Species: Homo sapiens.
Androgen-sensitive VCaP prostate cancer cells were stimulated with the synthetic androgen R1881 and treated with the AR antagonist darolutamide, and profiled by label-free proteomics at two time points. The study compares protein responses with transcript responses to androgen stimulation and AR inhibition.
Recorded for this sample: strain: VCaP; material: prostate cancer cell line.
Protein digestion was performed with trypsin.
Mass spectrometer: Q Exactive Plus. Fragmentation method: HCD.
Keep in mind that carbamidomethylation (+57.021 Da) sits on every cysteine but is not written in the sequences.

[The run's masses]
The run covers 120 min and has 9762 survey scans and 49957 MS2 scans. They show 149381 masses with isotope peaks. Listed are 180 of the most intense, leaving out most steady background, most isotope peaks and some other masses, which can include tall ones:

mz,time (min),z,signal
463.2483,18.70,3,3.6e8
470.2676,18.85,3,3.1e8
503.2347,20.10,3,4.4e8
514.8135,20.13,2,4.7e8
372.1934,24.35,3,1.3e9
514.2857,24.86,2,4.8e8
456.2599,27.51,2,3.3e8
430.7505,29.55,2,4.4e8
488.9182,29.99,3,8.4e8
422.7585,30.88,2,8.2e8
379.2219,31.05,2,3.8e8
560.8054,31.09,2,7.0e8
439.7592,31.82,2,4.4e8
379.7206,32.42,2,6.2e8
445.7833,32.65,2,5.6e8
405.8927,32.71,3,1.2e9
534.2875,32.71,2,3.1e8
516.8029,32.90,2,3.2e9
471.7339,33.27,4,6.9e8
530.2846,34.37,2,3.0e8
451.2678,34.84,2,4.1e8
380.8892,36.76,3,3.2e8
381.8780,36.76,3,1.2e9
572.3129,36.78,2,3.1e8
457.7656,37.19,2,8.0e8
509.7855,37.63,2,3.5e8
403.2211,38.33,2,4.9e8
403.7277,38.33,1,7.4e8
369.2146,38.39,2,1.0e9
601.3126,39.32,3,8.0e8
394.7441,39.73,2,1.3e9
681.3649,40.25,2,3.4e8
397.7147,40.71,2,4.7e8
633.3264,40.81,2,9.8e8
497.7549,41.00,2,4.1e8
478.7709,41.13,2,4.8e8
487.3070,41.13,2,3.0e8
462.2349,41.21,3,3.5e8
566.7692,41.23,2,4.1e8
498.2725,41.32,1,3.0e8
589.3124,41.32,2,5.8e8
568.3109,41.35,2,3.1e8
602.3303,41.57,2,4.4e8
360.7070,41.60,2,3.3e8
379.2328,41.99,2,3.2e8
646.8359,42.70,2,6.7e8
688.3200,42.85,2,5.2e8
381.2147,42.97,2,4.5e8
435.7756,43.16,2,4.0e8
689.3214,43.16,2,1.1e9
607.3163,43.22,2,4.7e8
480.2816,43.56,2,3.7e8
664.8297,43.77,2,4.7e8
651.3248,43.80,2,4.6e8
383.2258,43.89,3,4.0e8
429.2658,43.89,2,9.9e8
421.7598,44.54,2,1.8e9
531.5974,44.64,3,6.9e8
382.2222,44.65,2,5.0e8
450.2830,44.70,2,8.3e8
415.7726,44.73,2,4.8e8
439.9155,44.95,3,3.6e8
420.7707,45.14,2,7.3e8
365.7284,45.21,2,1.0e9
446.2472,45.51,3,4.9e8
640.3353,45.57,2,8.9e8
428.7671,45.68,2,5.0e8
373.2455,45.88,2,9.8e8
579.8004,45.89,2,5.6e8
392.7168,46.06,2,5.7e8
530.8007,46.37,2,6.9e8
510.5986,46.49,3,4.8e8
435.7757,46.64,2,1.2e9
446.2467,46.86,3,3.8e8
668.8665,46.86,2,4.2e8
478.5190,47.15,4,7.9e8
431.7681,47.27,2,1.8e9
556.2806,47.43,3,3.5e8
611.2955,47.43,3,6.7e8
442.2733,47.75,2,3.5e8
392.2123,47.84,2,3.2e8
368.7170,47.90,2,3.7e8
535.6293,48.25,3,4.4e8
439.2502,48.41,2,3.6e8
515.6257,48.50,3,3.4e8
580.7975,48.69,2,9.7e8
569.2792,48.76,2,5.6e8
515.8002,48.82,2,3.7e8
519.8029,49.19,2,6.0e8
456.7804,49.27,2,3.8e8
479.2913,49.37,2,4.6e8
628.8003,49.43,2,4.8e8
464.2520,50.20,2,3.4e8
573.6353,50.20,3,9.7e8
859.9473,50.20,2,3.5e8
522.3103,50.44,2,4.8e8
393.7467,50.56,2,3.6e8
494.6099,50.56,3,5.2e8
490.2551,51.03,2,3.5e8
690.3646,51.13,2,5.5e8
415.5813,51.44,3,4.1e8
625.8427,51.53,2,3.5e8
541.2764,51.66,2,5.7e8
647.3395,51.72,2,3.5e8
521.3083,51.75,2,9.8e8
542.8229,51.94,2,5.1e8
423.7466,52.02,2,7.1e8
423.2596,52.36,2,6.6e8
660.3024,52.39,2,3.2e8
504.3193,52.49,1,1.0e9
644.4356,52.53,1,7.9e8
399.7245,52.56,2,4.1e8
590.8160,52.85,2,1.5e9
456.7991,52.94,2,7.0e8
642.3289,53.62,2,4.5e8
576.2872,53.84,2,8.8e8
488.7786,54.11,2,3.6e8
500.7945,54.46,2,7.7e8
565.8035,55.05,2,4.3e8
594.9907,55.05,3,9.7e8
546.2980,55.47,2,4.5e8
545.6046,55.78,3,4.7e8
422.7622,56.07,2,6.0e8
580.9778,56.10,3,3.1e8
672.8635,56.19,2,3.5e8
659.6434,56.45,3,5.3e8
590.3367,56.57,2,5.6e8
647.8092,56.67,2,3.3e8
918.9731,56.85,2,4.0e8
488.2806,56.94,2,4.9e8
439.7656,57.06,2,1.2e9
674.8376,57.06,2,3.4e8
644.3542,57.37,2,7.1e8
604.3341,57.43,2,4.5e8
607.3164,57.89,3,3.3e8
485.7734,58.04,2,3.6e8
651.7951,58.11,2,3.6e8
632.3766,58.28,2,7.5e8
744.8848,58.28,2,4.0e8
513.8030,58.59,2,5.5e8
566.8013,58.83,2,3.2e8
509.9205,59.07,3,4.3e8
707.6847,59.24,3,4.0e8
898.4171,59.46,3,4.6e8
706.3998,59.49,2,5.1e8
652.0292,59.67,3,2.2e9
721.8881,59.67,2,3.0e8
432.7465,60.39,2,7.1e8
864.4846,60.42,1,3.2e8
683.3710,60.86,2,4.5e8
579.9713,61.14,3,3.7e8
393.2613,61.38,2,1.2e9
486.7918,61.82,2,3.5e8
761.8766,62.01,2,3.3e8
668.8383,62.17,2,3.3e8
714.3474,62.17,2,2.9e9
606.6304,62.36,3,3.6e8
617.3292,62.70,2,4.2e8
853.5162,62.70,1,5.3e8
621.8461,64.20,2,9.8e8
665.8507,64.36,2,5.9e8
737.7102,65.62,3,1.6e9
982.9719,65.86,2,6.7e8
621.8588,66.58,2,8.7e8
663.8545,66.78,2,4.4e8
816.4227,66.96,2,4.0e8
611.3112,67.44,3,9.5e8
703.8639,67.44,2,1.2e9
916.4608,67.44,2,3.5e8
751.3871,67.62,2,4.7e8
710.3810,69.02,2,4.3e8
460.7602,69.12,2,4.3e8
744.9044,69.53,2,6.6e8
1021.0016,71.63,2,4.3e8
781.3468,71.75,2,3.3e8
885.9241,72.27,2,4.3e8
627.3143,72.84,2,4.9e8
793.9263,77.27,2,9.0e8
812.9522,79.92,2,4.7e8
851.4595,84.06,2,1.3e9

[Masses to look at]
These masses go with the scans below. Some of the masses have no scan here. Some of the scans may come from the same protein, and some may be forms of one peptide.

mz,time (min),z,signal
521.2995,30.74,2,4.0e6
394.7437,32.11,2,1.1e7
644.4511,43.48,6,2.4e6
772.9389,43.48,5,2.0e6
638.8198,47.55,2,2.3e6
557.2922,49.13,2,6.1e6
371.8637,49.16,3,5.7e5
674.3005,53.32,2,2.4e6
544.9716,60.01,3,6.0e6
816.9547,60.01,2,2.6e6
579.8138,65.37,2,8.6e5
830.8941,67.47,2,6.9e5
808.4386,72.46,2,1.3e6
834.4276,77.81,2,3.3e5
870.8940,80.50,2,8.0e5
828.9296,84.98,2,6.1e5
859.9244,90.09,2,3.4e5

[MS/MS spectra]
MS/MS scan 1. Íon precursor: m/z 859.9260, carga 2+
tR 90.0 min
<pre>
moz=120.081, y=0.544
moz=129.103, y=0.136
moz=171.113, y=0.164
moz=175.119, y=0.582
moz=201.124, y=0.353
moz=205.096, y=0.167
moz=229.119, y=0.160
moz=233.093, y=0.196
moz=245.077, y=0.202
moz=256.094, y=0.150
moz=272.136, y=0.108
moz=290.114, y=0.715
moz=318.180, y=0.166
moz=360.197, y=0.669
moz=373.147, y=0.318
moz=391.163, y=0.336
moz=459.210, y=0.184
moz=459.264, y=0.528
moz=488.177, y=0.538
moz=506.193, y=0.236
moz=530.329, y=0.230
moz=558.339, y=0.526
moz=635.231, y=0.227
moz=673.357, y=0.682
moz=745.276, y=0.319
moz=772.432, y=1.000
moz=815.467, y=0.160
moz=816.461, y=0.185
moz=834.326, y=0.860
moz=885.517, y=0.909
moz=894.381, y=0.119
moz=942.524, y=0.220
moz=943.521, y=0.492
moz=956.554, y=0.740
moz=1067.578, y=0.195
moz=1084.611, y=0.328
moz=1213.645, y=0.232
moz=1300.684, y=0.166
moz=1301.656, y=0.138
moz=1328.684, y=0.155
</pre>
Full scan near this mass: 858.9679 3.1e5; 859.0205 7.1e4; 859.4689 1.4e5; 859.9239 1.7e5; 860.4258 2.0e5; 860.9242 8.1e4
Peptide: [+27.9949]-GFGTDEQAIVDVVANR (very likely, 90%)
From: Annexin A7 (ANXA7, P20073)
Identified fragments:
- 120.08: imm. F
- 171.11: VA internal
- 175.12: y(1)
- 205.10: a(2)
- 233.09: b(2)
- 245.08: DE internal
- 272.14: y(2)-NH3
- 290.11: b(3)
- 360.20: y(3)
- 373.15: b(4)-H2O
- 391.16: b(4)
- 459.26: y(4)
- 488.18: b(5)-H2O
- 506.19: b(5)
- 558.34: y(5)
- 635.23: b(6)
- 673.36: y(6)
- 745.28: b(7)-H2O
- 772.43: y(7)
- 834.33: b(8)
- 885.52: y(8)
- 956.55: y(9)
- 1067.58: y(10)-NH3
- 1084.61: y(10)
- 1213.65: y(11)
- 1328.68: y(12)

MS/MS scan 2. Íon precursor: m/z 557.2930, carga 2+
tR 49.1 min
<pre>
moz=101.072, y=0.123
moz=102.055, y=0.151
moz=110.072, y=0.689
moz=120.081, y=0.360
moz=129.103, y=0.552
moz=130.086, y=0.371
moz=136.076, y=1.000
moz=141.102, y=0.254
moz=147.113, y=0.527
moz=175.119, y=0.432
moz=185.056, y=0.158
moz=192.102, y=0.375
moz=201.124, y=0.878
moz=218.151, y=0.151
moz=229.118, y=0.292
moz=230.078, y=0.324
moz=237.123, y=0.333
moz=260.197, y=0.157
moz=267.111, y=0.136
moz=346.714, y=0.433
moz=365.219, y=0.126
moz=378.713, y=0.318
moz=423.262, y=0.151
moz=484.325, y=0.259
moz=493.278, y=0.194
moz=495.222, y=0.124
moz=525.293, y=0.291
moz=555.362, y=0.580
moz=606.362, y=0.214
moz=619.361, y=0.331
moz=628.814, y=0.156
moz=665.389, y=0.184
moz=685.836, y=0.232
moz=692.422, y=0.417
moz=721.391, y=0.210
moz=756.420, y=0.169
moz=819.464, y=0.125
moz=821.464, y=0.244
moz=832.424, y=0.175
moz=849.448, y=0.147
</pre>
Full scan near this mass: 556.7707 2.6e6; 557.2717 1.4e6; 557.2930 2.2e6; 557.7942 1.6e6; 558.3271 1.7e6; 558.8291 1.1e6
Peptide: DLEHAM[+15.9949]LLR (near certain, 99%)
From: Serine/threonine-protein kinase TAO1 (TAOK1, Q7L7X3)
Identified fragments:
- 102.06: imm. E
- 110.07: imm. H
- 175.12: y(1)
- 201.12: a(2)
- 229.12: b(2)
- 346.71: y(6)-CH4SO++
- 378.71: y(6)++
- 484.33: y(4)-CH4SO
- 495.22: b(4)
- 525.29: parent-CH4SO++
- 555.36: y(5)-CH4SO
- 619.36: y(5)
- 692.42: y(6)-CH4SO
- 756.42: y(6)
- 821.46: y(7)-CH4SO

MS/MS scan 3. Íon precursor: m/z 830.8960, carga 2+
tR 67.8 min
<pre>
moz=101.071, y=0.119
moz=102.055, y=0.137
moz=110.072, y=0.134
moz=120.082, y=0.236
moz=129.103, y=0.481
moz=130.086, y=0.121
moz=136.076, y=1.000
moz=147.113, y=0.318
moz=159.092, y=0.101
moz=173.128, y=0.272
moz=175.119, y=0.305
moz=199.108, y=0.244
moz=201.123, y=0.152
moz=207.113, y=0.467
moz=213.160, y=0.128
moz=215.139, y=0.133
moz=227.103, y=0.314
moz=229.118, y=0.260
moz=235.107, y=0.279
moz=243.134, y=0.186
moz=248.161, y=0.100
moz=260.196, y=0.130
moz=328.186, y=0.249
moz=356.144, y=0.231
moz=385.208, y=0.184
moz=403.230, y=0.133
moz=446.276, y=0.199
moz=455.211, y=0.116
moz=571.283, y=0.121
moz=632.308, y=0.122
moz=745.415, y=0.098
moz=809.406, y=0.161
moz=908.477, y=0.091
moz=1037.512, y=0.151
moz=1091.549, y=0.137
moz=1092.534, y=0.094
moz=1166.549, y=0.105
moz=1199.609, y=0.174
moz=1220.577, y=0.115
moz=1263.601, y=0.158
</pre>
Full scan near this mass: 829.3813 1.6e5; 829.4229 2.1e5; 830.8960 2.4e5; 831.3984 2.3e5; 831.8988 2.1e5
Peptide: SFYPEEVSS[+27.9949]M[+15.9949]VLTK (toss-up, 45%); alternatively SFYPEEVS[+27.9949]SM[+15.9949]VLTK (toss-up, 45%); alternatively something unlisted (long shot, 10%)
The peaks do not settle the modification site.
From: Heat shock cognate 71 kDa protein (HSPA8, P11142)
Identified fragments, assuming the first:
- 102.06: imm. E
- 120.08: imm. F
- 129.10: y(1)-H2O
- 130.09: y(1)-NH3
- 136.08: imm. Y
- 147.11: y(1)
- 199.11: PE-CO internal
- 201.12: EV-CO internal
- 207.11: a(2)
- 213.16: VL internal
- 215.14: LT internal
- 227.10: PE internal
- 229.12: EV internal
- 235.11: b(2)
- 248.16: y(2)
- 356.14: PEE internal
- 455.21: PEEV internal
- 632.31: y(11)++
- 809.41: y(7)
- 908.48: y(8)
- 1037.51: y(9)
- 1166.55: y(10)
- 1199.61: y(11)-CH4SO
- 1263.60: y(11)

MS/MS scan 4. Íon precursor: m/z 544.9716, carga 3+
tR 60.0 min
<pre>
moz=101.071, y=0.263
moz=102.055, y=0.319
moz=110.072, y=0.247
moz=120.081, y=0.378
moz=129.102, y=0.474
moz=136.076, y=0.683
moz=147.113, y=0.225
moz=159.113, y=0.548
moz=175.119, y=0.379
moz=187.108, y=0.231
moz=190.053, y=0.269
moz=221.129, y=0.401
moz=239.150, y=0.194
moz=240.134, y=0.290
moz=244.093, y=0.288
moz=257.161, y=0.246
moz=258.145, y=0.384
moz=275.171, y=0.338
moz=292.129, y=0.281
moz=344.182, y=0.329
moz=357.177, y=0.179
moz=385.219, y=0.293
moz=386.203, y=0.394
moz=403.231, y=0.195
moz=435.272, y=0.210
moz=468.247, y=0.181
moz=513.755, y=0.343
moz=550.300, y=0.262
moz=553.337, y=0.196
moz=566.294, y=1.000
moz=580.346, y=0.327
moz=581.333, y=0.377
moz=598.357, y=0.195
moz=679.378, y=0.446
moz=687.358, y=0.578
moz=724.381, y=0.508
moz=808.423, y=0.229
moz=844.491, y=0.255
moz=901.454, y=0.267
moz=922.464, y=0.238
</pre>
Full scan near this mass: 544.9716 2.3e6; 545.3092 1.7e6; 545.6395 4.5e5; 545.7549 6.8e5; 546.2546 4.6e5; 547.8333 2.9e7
Peptide: QKVEILNELYQQK (near certain, 99%)
From: Transport and Golgi organization protein 1 homolog (MIA3, Q5JRA6)
Identified fragments:
- 101.07: a(1)
- 102.06: imm. E
- 120.08: b(2)-H2O++
- 129.10: y(1)-H2O
- 136.08: imm. Y
- 147.11: y(1)
- 239.15: b(2)-H2O
- 240.13: b(2)-NH3
- 244.09: NE internal
- 257.16: b(2)
- 258.15: y(2)-NH3
- 275.17: y(2)
- 292.13: YQ internal
- 357.18: LNE internal
- 385.22: y(3)-H2O
- 386.20: y(3)-NH3
- 403.23: y(3)
- 468.25: b(4)-NH3
- 566.29: y(4)
- 580.35: b(5)-H2O
- 581.33: b(5)-NH3
- 598.36: b(5)
- 679.38: y(5)
- 808.42: y(6)
- 922.46: y(7)

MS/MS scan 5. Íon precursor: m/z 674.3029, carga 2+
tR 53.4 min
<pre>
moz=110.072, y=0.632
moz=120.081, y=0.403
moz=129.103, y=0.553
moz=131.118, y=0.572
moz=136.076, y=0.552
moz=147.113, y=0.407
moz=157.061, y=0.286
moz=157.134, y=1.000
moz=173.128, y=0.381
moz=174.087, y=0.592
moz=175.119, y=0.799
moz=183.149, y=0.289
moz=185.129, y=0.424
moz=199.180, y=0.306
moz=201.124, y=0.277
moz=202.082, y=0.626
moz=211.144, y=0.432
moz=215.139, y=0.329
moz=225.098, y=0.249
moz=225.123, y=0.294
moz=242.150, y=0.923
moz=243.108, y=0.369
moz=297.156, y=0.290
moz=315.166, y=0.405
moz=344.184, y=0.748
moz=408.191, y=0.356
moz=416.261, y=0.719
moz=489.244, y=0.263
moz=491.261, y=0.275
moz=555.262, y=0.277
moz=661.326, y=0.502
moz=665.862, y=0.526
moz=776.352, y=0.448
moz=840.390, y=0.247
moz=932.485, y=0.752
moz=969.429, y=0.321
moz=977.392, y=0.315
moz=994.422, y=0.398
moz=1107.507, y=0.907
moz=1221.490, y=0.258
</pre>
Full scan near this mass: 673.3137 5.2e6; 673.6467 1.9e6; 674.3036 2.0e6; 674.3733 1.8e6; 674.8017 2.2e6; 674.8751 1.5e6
Peptide: NSLES[+27.9949]YAFNM[+15.9949]K (very likely, 85%); alternatively something unlisted (long shot, 15%)
From: Heat shock cognate 71 kDa protein (HSPA8, P11142)
Identified fragments:
- 120.08: imm. F
- 129.10: y(1)-H2O
- 136.08: imm. Y
- 147.11: y(1)
- 174.09: a(2)
- 202.08: b(2)
- 297.16: b(3)-H2O
- 315.17: b(3)
- 408.19: y(3)
- 491.26: y(4)-CH4SO
- 555.26: y(4)
- 840.39: y(7)-CH4SO
- 969.43: y(8)-CH4SO

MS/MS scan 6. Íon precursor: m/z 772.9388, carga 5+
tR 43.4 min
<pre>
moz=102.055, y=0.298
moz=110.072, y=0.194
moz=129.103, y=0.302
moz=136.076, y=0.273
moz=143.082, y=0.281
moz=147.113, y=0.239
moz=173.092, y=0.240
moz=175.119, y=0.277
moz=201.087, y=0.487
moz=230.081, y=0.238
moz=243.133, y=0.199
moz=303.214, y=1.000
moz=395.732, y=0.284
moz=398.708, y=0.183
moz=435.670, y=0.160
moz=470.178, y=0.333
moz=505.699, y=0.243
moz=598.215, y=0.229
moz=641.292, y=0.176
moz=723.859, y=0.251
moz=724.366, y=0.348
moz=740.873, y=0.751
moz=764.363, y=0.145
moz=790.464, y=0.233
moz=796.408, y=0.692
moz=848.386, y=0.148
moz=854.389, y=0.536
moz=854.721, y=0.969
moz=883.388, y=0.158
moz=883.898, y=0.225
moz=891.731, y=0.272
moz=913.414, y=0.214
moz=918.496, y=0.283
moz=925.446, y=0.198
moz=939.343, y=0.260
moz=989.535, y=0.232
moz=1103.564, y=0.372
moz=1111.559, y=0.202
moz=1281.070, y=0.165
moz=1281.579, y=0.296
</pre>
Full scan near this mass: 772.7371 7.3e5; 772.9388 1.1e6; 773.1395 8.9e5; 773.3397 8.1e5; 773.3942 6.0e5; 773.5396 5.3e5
Peptide: YM[+15.9949]GTESQGSAAAEPEDDSFHWTPHTSVEPGHSDKR as its M+1 isotope (toss-up, 60%); alternatively something unlisted (toss-up, 40%)
From: Transport and Golgi organization protein 1 homolog (MIA3, Q5JRA6), if the peptide is right
Identified fragments:
- 102.06: imm. E
- 110.07: imm. H
- 136.08: imm. Y
- 175.12: y(1)
- 303.21: y(2)
- 398.71: y(7)++
- 598.22: b(5)
- 723.86: y(13)++
- 724.37: y(13)++ 13C
- 796.41: y(7)
- 854.39: y(22)+++
- 854.72: y(22)+++ 13C
- 925.45: y(8)
- 939.34: b(9)-H2O
- 1111.56: y(10)
- 1281.07: y(22)++
- 1281.58: y(22)++ 13C

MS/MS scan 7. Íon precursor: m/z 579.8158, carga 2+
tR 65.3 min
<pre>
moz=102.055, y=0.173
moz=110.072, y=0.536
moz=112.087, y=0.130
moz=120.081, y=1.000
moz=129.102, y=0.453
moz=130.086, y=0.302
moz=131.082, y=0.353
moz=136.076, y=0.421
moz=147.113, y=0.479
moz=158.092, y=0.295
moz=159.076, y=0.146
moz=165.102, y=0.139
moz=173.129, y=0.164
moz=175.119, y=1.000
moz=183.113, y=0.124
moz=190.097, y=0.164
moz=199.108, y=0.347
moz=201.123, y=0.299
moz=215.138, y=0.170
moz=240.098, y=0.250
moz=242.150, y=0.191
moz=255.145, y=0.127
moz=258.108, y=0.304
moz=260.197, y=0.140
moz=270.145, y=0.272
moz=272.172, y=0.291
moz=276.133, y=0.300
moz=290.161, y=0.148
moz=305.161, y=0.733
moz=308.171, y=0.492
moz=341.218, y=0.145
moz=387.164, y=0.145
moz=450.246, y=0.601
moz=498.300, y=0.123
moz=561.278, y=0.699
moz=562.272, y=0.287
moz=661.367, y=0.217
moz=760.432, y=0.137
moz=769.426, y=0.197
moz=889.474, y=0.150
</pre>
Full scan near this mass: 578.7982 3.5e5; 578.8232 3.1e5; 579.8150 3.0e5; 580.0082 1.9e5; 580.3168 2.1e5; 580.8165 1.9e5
Peptide: [+27.9949]-LGAEVYHTLK (very likely, 85%); alternatively something unlisted (long shot, 15%)
From: Gamma-enolase (ENO2, P09104)
Identified fragments:
- 102.06: imm. E
- 110.07: imm. H
- 129.10: y(1)-H2O
- 130.09: y(1)-NH3
- 136.08: imm. Y
- 147.11: y(1)
- 199.11: b(2)
- 240.10: GAE-H2O internal
- 242.15: a(3)
- 258.11: GAE internal
- 260.20: y(2)
- 270.15: b(3)
- 498.30: y(4)
- 661.37: y(5)
- 760.43: y(6)
- 889.47: y(7)

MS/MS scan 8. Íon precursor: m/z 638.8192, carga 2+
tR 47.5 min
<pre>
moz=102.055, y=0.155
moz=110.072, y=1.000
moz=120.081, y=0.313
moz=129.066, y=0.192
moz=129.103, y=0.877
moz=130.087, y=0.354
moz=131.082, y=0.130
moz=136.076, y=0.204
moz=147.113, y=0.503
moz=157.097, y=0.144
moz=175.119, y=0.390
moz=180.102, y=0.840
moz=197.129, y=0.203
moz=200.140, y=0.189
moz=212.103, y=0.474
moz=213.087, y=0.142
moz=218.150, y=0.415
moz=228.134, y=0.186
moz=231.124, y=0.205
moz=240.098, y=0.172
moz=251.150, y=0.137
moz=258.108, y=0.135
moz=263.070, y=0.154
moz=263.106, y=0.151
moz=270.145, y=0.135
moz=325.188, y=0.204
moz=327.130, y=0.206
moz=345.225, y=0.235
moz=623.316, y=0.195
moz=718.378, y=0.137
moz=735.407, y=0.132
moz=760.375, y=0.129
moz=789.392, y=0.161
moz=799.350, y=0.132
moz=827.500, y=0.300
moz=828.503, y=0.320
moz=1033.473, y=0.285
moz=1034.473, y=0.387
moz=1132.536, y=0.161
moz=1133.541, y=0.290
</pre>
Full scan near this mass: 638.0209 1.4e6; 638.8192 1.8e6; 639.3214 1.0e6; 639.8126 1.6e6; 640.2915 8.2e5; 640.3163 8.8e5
Peptide: EQFHQFLEAK (very likely, 90%)
From: tRNA-dihydrouridine(47) synthase [NAD(P)(+)]-like (DUS3L, Q96G46)
Identified fragments:
- 102.06: a(1)
- 110.07: imm. H
- 120.08: imm. F
- 129.10: y(1)-H2O
- 130.09: y(1)-NH3
- 147.11: y(1)
- 200.14: y(2)-H2O
- 218.15: y(2)
- 240.10: b(2)-H2O
- 258.11: b(2)
- 718.38: y(6)-NH3
- 735.41: y(6)
- 799.35: b(6)-H2O

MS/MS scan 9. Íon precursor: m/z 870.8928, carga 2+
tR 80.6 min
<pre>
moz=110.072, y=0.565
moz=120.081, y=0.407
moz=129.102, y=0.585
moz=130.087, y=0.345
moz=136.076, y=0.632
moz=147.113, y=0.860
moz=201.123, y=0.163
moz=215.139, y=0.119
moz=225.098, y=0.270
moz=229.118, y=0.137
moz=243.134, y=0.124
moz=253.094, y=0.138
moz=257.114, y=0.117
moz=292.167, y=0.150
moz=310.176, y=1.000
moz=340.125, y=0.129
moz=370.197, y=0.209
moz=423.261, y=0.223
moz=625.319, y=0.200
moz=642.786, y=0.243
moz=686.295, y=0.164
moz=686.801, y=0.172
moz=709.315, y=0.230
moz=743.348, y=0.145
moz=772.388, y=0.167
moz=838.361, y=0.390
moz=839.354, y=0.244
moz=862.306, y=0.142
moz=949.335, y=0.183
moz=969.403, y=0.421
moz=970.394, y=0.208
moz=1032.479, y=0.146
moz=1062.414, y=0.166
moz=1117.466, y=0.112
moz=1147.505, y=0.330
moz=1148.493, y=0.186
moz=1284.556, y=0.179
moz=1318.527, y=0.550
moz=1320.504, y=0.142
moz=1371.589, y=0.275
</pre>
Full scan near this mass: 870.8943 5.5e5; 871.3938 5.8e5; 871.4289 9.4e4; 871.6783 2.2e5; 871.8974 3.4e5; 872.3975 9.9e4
Peptide: [+27.9949]-DLISHDEMFSDIYK (very likely, 85%); alternatively something unlisted (long shot, 15%)
From: Translationally-controlled tumor protein (TPT1, P13693)
Identified fragments:
- 110.07: imm. H
- 120.08: imm. F
- 129.10: y(1)-H2O
- 130.09: y(1)-NH3
- 136.08: imm. Y
- 147.11: y(1)
- 201.12: IS internal
- 225.10: SH internal
- 229.12: a(2)
- 253.09: HD internal
- 257.11: b(2)
- 292.17: y(2)-H2O
- 310.18: y(2)
- 340.13: SHD internal
- 370.20: b(3)
- 423.26: y(3)
- 625.32: y(5)
- 642.79: y(10)++
- 686.30: y(11)++
- 686.80: y(11)++ 13C
- 709.32: b(6)
- 772.39: y(6)
- 838.36: b(7)
- 969.40: b(8)
- 1032.48: y(8)
- 1147.51: y(9)
- 1284.56: y(10)
- 1318.53: b(11)
- 1371.59: y(11)

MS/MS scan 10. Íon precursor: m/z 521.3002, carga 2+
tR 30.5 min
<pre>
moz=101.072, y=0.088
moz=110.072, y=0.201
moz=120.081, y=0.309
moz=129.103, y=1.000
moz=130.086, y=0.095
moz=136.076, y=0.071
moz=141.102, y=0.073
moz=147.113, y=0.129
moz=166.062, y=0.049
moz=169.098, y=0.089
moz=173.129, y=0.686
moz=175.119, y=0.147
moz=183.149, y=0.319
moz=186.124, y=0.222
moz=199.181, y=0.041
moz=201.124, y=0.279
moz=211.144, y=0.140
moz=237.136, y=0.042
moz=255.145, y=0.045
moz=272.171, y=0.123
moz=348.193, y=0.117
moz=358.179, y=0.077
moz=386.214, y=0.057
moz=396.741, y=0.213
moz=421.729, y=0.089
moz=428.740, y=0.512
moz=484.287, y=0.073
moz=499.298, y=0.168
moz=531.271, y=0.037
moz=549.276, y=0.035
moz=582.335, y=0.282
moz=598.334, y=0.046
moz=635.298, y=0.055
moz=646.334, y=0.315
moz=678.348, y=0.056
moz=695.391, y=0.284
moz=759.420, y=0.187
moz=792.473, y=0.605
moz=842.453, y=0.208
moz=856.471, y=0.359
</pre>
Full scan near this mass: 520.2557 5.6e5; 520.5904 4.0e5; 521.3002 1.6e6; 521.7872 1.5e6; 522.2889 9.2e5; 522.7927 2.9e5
Peptide: GKPLM[+15.9949]LNPR (near certain, 99%)
From: NAD-dependent malic enzyme, mitochondrial (ME2, P23368)
Identified fragments:
- 169.10: b(2)-NH3
- 175.12: y(1)
- 186.12: b(2)
- 255.15: y(2)-NH3
- 272.17: y(2)
- 358.18: PLM[+15.9949] internal
- 386.21: y(3)
- 396.74: y(7)-CH4SO++
- 428.74: y(7)++
- 499.30: y(4)
- 582.34: y(5)-CH4SO
- 646.33: y(5)
- 759.42: y(6)
- 792.47: y(7)-CH4SO
- 856.47: y(7)

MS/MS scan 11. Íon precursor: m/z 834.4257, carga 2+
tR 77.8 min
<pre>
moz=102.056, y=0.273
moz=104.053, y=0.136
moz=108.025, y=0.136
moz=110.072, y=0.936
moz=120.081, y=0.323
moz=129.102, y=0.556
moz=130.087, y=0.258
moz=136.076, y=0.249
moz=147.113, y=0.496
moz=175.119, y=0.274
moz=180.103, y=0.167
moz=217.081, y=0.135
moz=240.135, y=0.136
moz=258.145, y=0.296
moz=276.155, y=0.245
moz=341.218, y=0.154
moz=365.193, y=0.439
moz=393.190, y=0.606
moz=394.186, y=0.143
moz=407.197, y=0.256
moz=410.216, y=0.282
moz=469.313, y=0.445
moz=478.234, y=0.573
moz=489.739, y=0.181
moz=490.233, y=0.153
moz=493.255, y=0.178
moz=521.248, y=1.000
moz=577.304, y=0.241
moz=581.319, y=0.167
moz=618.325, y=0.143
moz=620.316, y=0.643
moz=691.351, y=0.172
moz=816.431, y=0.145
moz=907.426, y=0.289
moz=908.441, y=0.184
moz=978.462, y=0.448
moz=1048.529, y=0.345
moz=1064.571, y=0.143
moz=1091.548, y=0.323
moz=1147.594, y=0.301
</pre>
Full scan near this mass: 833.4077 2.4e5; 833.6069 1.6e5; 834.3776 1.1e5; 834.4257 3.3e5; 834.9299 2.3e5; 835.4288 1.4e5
Peptide: [+27.9949]-GLGHQVATDALVAMEK (likely, 75%); alternatively something unlisted (long shot, 25%)
From: RNA-splicing ligase RtcB homolog (RTCB, Q9Y3I0), if the peptide is right
Identified fragments:
- 102.06: imm. E
- 104.05: imm. M
- 110.07: imm. H
- 129.10: y(1)-H2O
- 130.09: y(1)-NH3
- 147.11: y(1)
- 217.08: TD internal
- 258.15: y(2)-H2O
- 276.16: y(2)
- 365.19: a(4)
- 393.19: b(4)
- 407.20: y(3)
- 478.23: y(4)
- 489.74: b(10)++
- 493.26: a(5)
- 521.25: b(5)
- 577.30: y(5)
- 620.32: b(6)
- 691.35: b(7)
- 907.43: b(9)
- 978.46: b(10)
- 1048.53: y(10)
- 1091.55: b(11)
- 1147.59: y(11)

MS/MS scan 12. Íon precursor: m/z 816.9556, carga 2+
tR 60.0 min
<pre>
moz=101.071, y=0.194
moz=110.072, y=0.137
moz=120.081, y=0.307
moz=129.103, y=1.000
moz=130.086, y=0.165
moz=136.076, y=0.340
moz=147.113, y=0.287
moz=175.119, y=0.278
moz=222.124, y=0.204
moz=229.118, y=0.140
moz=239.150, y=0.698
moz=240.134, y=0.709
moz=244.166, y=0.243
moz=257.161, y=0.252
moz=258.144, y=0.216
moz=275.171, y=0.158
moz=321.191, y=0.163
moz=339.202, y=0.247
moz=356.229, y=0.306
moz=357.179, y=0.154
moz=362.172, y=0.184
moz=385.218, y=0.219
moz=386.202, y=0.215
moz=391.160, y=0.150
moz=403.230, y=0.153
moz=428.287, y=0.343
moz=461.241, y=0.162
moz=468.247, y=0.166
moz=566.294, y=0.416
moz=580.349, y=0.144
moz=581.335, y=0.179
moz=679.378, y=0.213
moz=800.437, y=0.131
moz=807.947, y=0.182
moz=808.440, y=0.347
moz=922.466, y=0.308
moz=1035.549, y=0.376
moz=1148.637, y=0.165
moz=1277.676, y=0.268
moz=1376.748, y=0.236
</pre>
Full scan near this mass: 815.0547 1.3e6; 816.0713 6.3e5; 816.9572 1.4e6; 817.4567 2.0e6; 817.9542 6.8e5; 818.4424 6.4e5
The same neutral mass as scan 4, in a different charge state and at about the same time. Shared peaks include scan 4's b(2), y(1), y(2), y(3), y(4), y(5) and y(7).
Peptide: QKVEILNELYQQK (near certain, 99%)
From: Transport and Golgi organization protein 1 homolog (MIA3, Q5JRA6)
Identified fragments:
- 101.07: a(1)
- 129.10: y(1)-H2O
- 130.09: y(1)-NH3
- 136.08: imm. Y
- 147.11: y(1)
- 229.12: VE internal
- 239.15: b(2)-H2O
- 240.13: b(2)-NH3
- 257.16: b(2)
- 258.14: y(2)-NH3
- 275.17: y(2)
- 339.20: b(3)-NH3
- 356.23: b(3)
- 357.18: LNE internal
- 385.22: y(3)-H2O
- 386.20: y(3)-NH3
- 403.23: y(3)
- 468.25: b(4)-NH3
- 566.29: y(4)
- 580.35: b(5)-H2O
- 581.34: b(5)-NH3
- 679.38: y(5)
- 807.95: parent-H2O++
- 808.44: parent-NH3++
- 922.47: y(7)
- 1035.55: y(8)
- 1148.64: y(9)
- 1277.68: y(10)
- 1376.75: y(11)

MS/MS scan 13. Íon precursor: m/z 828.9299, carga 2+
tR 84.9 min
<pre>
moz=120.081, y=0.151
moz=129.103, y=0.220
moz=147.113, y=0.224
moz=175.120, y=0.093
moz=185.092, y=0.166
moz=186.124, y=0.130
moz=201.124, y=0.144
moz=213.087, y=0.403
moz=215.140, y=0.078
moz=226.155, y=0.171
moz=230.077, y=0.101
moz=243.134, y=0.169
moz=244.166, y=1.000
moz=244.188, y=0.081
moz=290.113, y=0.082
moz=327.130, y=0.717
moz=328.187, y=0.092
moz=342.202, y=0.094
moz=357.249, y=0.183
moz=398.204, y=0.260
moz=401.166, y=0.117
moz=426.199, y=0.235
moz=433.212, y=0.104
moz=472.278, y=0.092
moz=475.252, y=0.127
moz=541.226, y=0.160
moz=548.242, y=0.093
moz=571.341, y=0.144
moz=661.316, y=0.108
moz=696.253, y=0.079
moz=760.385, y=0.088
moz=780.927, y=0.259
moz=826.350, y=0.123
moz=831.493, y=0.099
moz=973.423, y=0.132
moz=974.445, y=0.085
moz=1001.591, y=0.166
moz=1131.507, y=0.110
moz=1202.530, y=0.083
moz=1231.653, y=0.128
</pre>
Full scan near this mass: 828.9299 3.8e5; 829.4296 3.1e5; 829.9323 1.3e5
Peptide: PDNVDDGLFIVDIPK (near certain, 99%)
From: Transport and Golgi organization protein 1 homolog (MIA3, Q5JRA6)
Identified fragments:
- 120.08: imm. F
- 129.10: y(1)-H2O
- 147.11: y(1)
- 185.09: a(2)
- 213.09: b(2)
- 226.16: y(2)-H2O
- 230.08: DN internal
- 244.17: y(2)
- 327.13: b(3)
- 328.19: IVD internal
- 357.25: y(3)
- 398.20: a(4)
- 401.17: DDGL internal
- 426.20: b(4)
- 472.28: y(4)
- 475.25: FIVD internal
- 541.23: b(5)
- 571.34: y(5)
- 696.25: b(7)-NH3
- 826.35: b(8)
- 831.49: y(7)
- 973.42: b(9)
- 1001.59: y(9)
- 1231.65: y(11)

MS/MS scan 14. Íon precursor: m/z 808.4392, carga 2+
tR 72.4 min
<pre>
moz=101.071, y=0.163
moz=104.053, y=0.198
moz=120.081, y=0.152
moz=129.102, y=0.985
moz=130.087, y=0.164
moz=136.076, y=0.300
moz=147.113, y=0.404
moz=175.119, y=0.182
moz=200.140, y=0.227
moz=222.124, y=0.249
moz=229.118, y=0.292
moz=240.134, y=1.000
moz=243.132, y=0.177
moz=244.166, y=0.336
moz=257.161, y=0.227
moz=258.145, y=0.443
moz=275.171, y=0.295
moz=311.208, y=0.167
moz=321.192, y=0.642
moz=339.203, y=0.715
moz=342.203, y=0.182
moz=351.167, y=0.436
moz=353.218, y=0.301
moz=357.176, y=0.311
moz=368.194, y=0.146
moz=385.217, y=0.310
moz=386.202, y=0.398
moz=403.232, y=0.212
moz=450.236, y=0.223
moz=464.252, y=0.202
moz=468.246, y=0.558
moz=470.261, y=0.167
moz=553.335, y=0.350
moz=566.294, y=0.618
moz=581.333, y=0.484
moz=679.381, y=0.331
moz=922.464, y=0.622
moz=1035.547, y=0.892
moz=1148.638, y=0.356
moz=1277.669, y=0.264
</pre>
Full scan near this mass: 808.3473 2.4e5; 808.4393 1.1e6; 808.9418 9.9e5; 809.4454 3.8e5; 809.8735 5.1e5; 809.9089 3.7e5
Relative to scan 4, this peptide measures about 17.03 Da lighter. The peaks in common include scan 4's y(1), y(2), y(3), y(4), y(5) and y(7). Shifted by that mass: scan 4's b(2) to 240.13, b(5) to 581.33.
Peptide: [-17.0265]-QKVEILNELYQQK (near certain, 99%)
From: Transport and Golgi organization protein 1 homolog (MIA3, Q5JRA6)
Identified fragments:
- 101.07: imm. Q
- 129.10: y(1)-H2O
- 130.09: y(1)-NH3
- 136.08: imm. Y
- 147.11: y(1)
- 222.12: b(2)-H2O
- 229.12: VE internal
- 240.13: b(2)
- 243.13: EI internal
- 257.16: y(2)-H2O
- 258.15: y(2)-NH3
- 275.17: y(2)
- 311.21: a(3)
- 321.19: b(3)-H2O
- 339.20: b(3)
- 342.20: VEI internal
- 357.18: LNE internal
- 385.22: y(3)-H2O
- 386.20: y(3)-NH3
- 403.23: y(3)
- 450.24: b(4)-H2O
- 468.25: b(4)
- 470.26: EILN internal
- 553.34: a(5)
- 566.29: y(4)
- 581.33: b(5)
- 679.38: y(5)
- 922.46: y(7)
- 1035.55: y(8)
- 1148.64: y(9)
- 1277.67: y(10)

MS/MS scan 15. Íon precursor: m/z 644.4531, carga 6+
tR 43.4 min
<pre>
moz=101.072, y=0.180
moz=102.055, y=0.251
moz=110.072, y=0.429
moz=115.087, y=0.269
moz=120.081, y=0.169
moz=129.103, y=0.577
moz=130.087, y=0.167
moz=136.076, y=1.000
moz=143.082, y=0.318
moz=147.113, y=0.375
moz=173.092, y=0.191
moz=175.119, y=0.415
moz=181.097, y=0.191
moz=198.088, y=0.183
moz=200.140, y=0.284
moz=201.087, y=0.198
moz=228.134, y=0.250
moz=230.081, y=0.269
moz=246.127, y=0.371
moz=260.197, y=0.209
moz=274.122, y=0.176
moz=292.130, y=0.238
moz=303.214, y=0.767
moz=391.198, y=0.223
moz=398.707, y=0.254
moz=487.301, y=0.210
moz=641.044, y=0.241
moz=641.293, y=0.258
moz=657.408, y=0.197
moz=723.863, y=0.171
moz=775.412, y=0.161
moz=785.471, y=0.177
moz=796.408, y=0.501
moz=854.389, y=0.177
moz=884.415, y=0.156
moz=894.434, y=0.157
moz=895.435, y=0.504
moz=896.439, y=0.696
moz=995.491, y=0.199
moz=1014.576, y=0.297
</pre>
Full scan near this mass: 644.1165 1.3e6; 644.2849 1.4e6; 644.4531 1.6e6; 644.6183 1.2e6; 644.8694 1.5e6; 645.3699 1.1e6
Peptide: YM[+15.9949]GTESQGSAAAEPEDDSFHWTPHTSVEPGHSDKR as its M+2 isotope (toss-up, 55%); alternatively YMGTESQGSAAAEPEDDSFHW[+15.9949]TPHTSVEPGHSDKR as its M+2 isotope (long shot, 5%); alternatively something unlisted (toss-up, 40%)
The peaks do not settle the modification site.
From: Transport and Golgi organization protein 1 homolog (MIA3, Q5JRA6), if the peptide is right
Identified fragments, assuming the first:
- 101.07: imm. Q
- 102.06: imm. E
- 110.07: imm. H
- 120.08: imm. F
- 136.08: imm. Y
- 175.12: y(1)
- 303.21: y(2)
- 398.71: y(7)++
- 723.86: y(13)++
- 796.41: y(7)
- 854.39: y(22)+++

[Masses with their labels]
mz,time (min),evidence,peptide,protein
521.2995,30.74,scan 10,GKPLM[+15.9949]LNPR,ME2
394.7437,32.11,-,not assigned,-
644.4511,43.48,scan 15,YM[+15.9949]GTESQGSAAAEPEDDSFHWTPHTSVEPGHSDKR as its M+2 isotope (uncertain),"MIA3, if the peptide is right"
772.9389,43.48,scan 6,YM[+15.9949]GTESQGSAAAEPEDDSFHWTPHTSVEPGHSDKR as its M+1 isotope (uncertain),"MIA3, if the peptide is right"
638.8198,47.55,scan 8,EQFHQFLEAK,DUS3L
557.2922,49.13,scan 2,DLEHAM[+15.9949]LLR,TAOK1
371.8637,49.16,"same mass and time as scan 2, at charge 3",DLEHAM[+15.9949]LLR,TAOK1
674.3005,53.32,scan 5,NSLES[+27.9949]YAFNM[+15.9949]K,HSPA8
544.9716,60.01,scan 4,QKVEILNELYQQK,MIA3
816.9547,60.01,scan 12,QKVEILNELYQQK,MIA3
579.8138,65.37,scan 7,[+27.9949]-LGAEVYHTLK,ENO2
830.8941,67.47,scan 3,SFYPEEVSS[+27.9949]M[+15.9949]VLTK (site uncertain),HSPA8
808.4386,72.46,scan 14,[-17.0265]-QKVEILNELYQQK,MIA3
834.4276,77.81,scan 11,[+27.9949]-GLGHQVATDALVAMEK (uncertain),"RTCB, if the peptide is right"
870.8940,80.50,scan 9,[+27.9949]-DLISHDEMFSDIYK,TPT1
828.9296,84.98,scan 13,PDNVDDGLFIVDIPK,MIA3
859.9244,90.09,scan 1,[+27.9949]-GFGTDEQAIVDVVANR,ANXA7

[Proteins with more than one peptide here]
- Scans 3 and 5: 2 peptides of Heat shock cognate 71 kDa protein (HSPA8, P11142). These scans cover residues 113-126 and 540-550 of its 646 residues.
- Scans 4, 12, 13 and 14: 2 peptides of Transport and Golgi organization protein 1 homolog (MIA3, Q5JRA6). These scans cover residues 437-451 and 1518-1530 of its 1907 residues. Scans 6 and 15 may belong here too.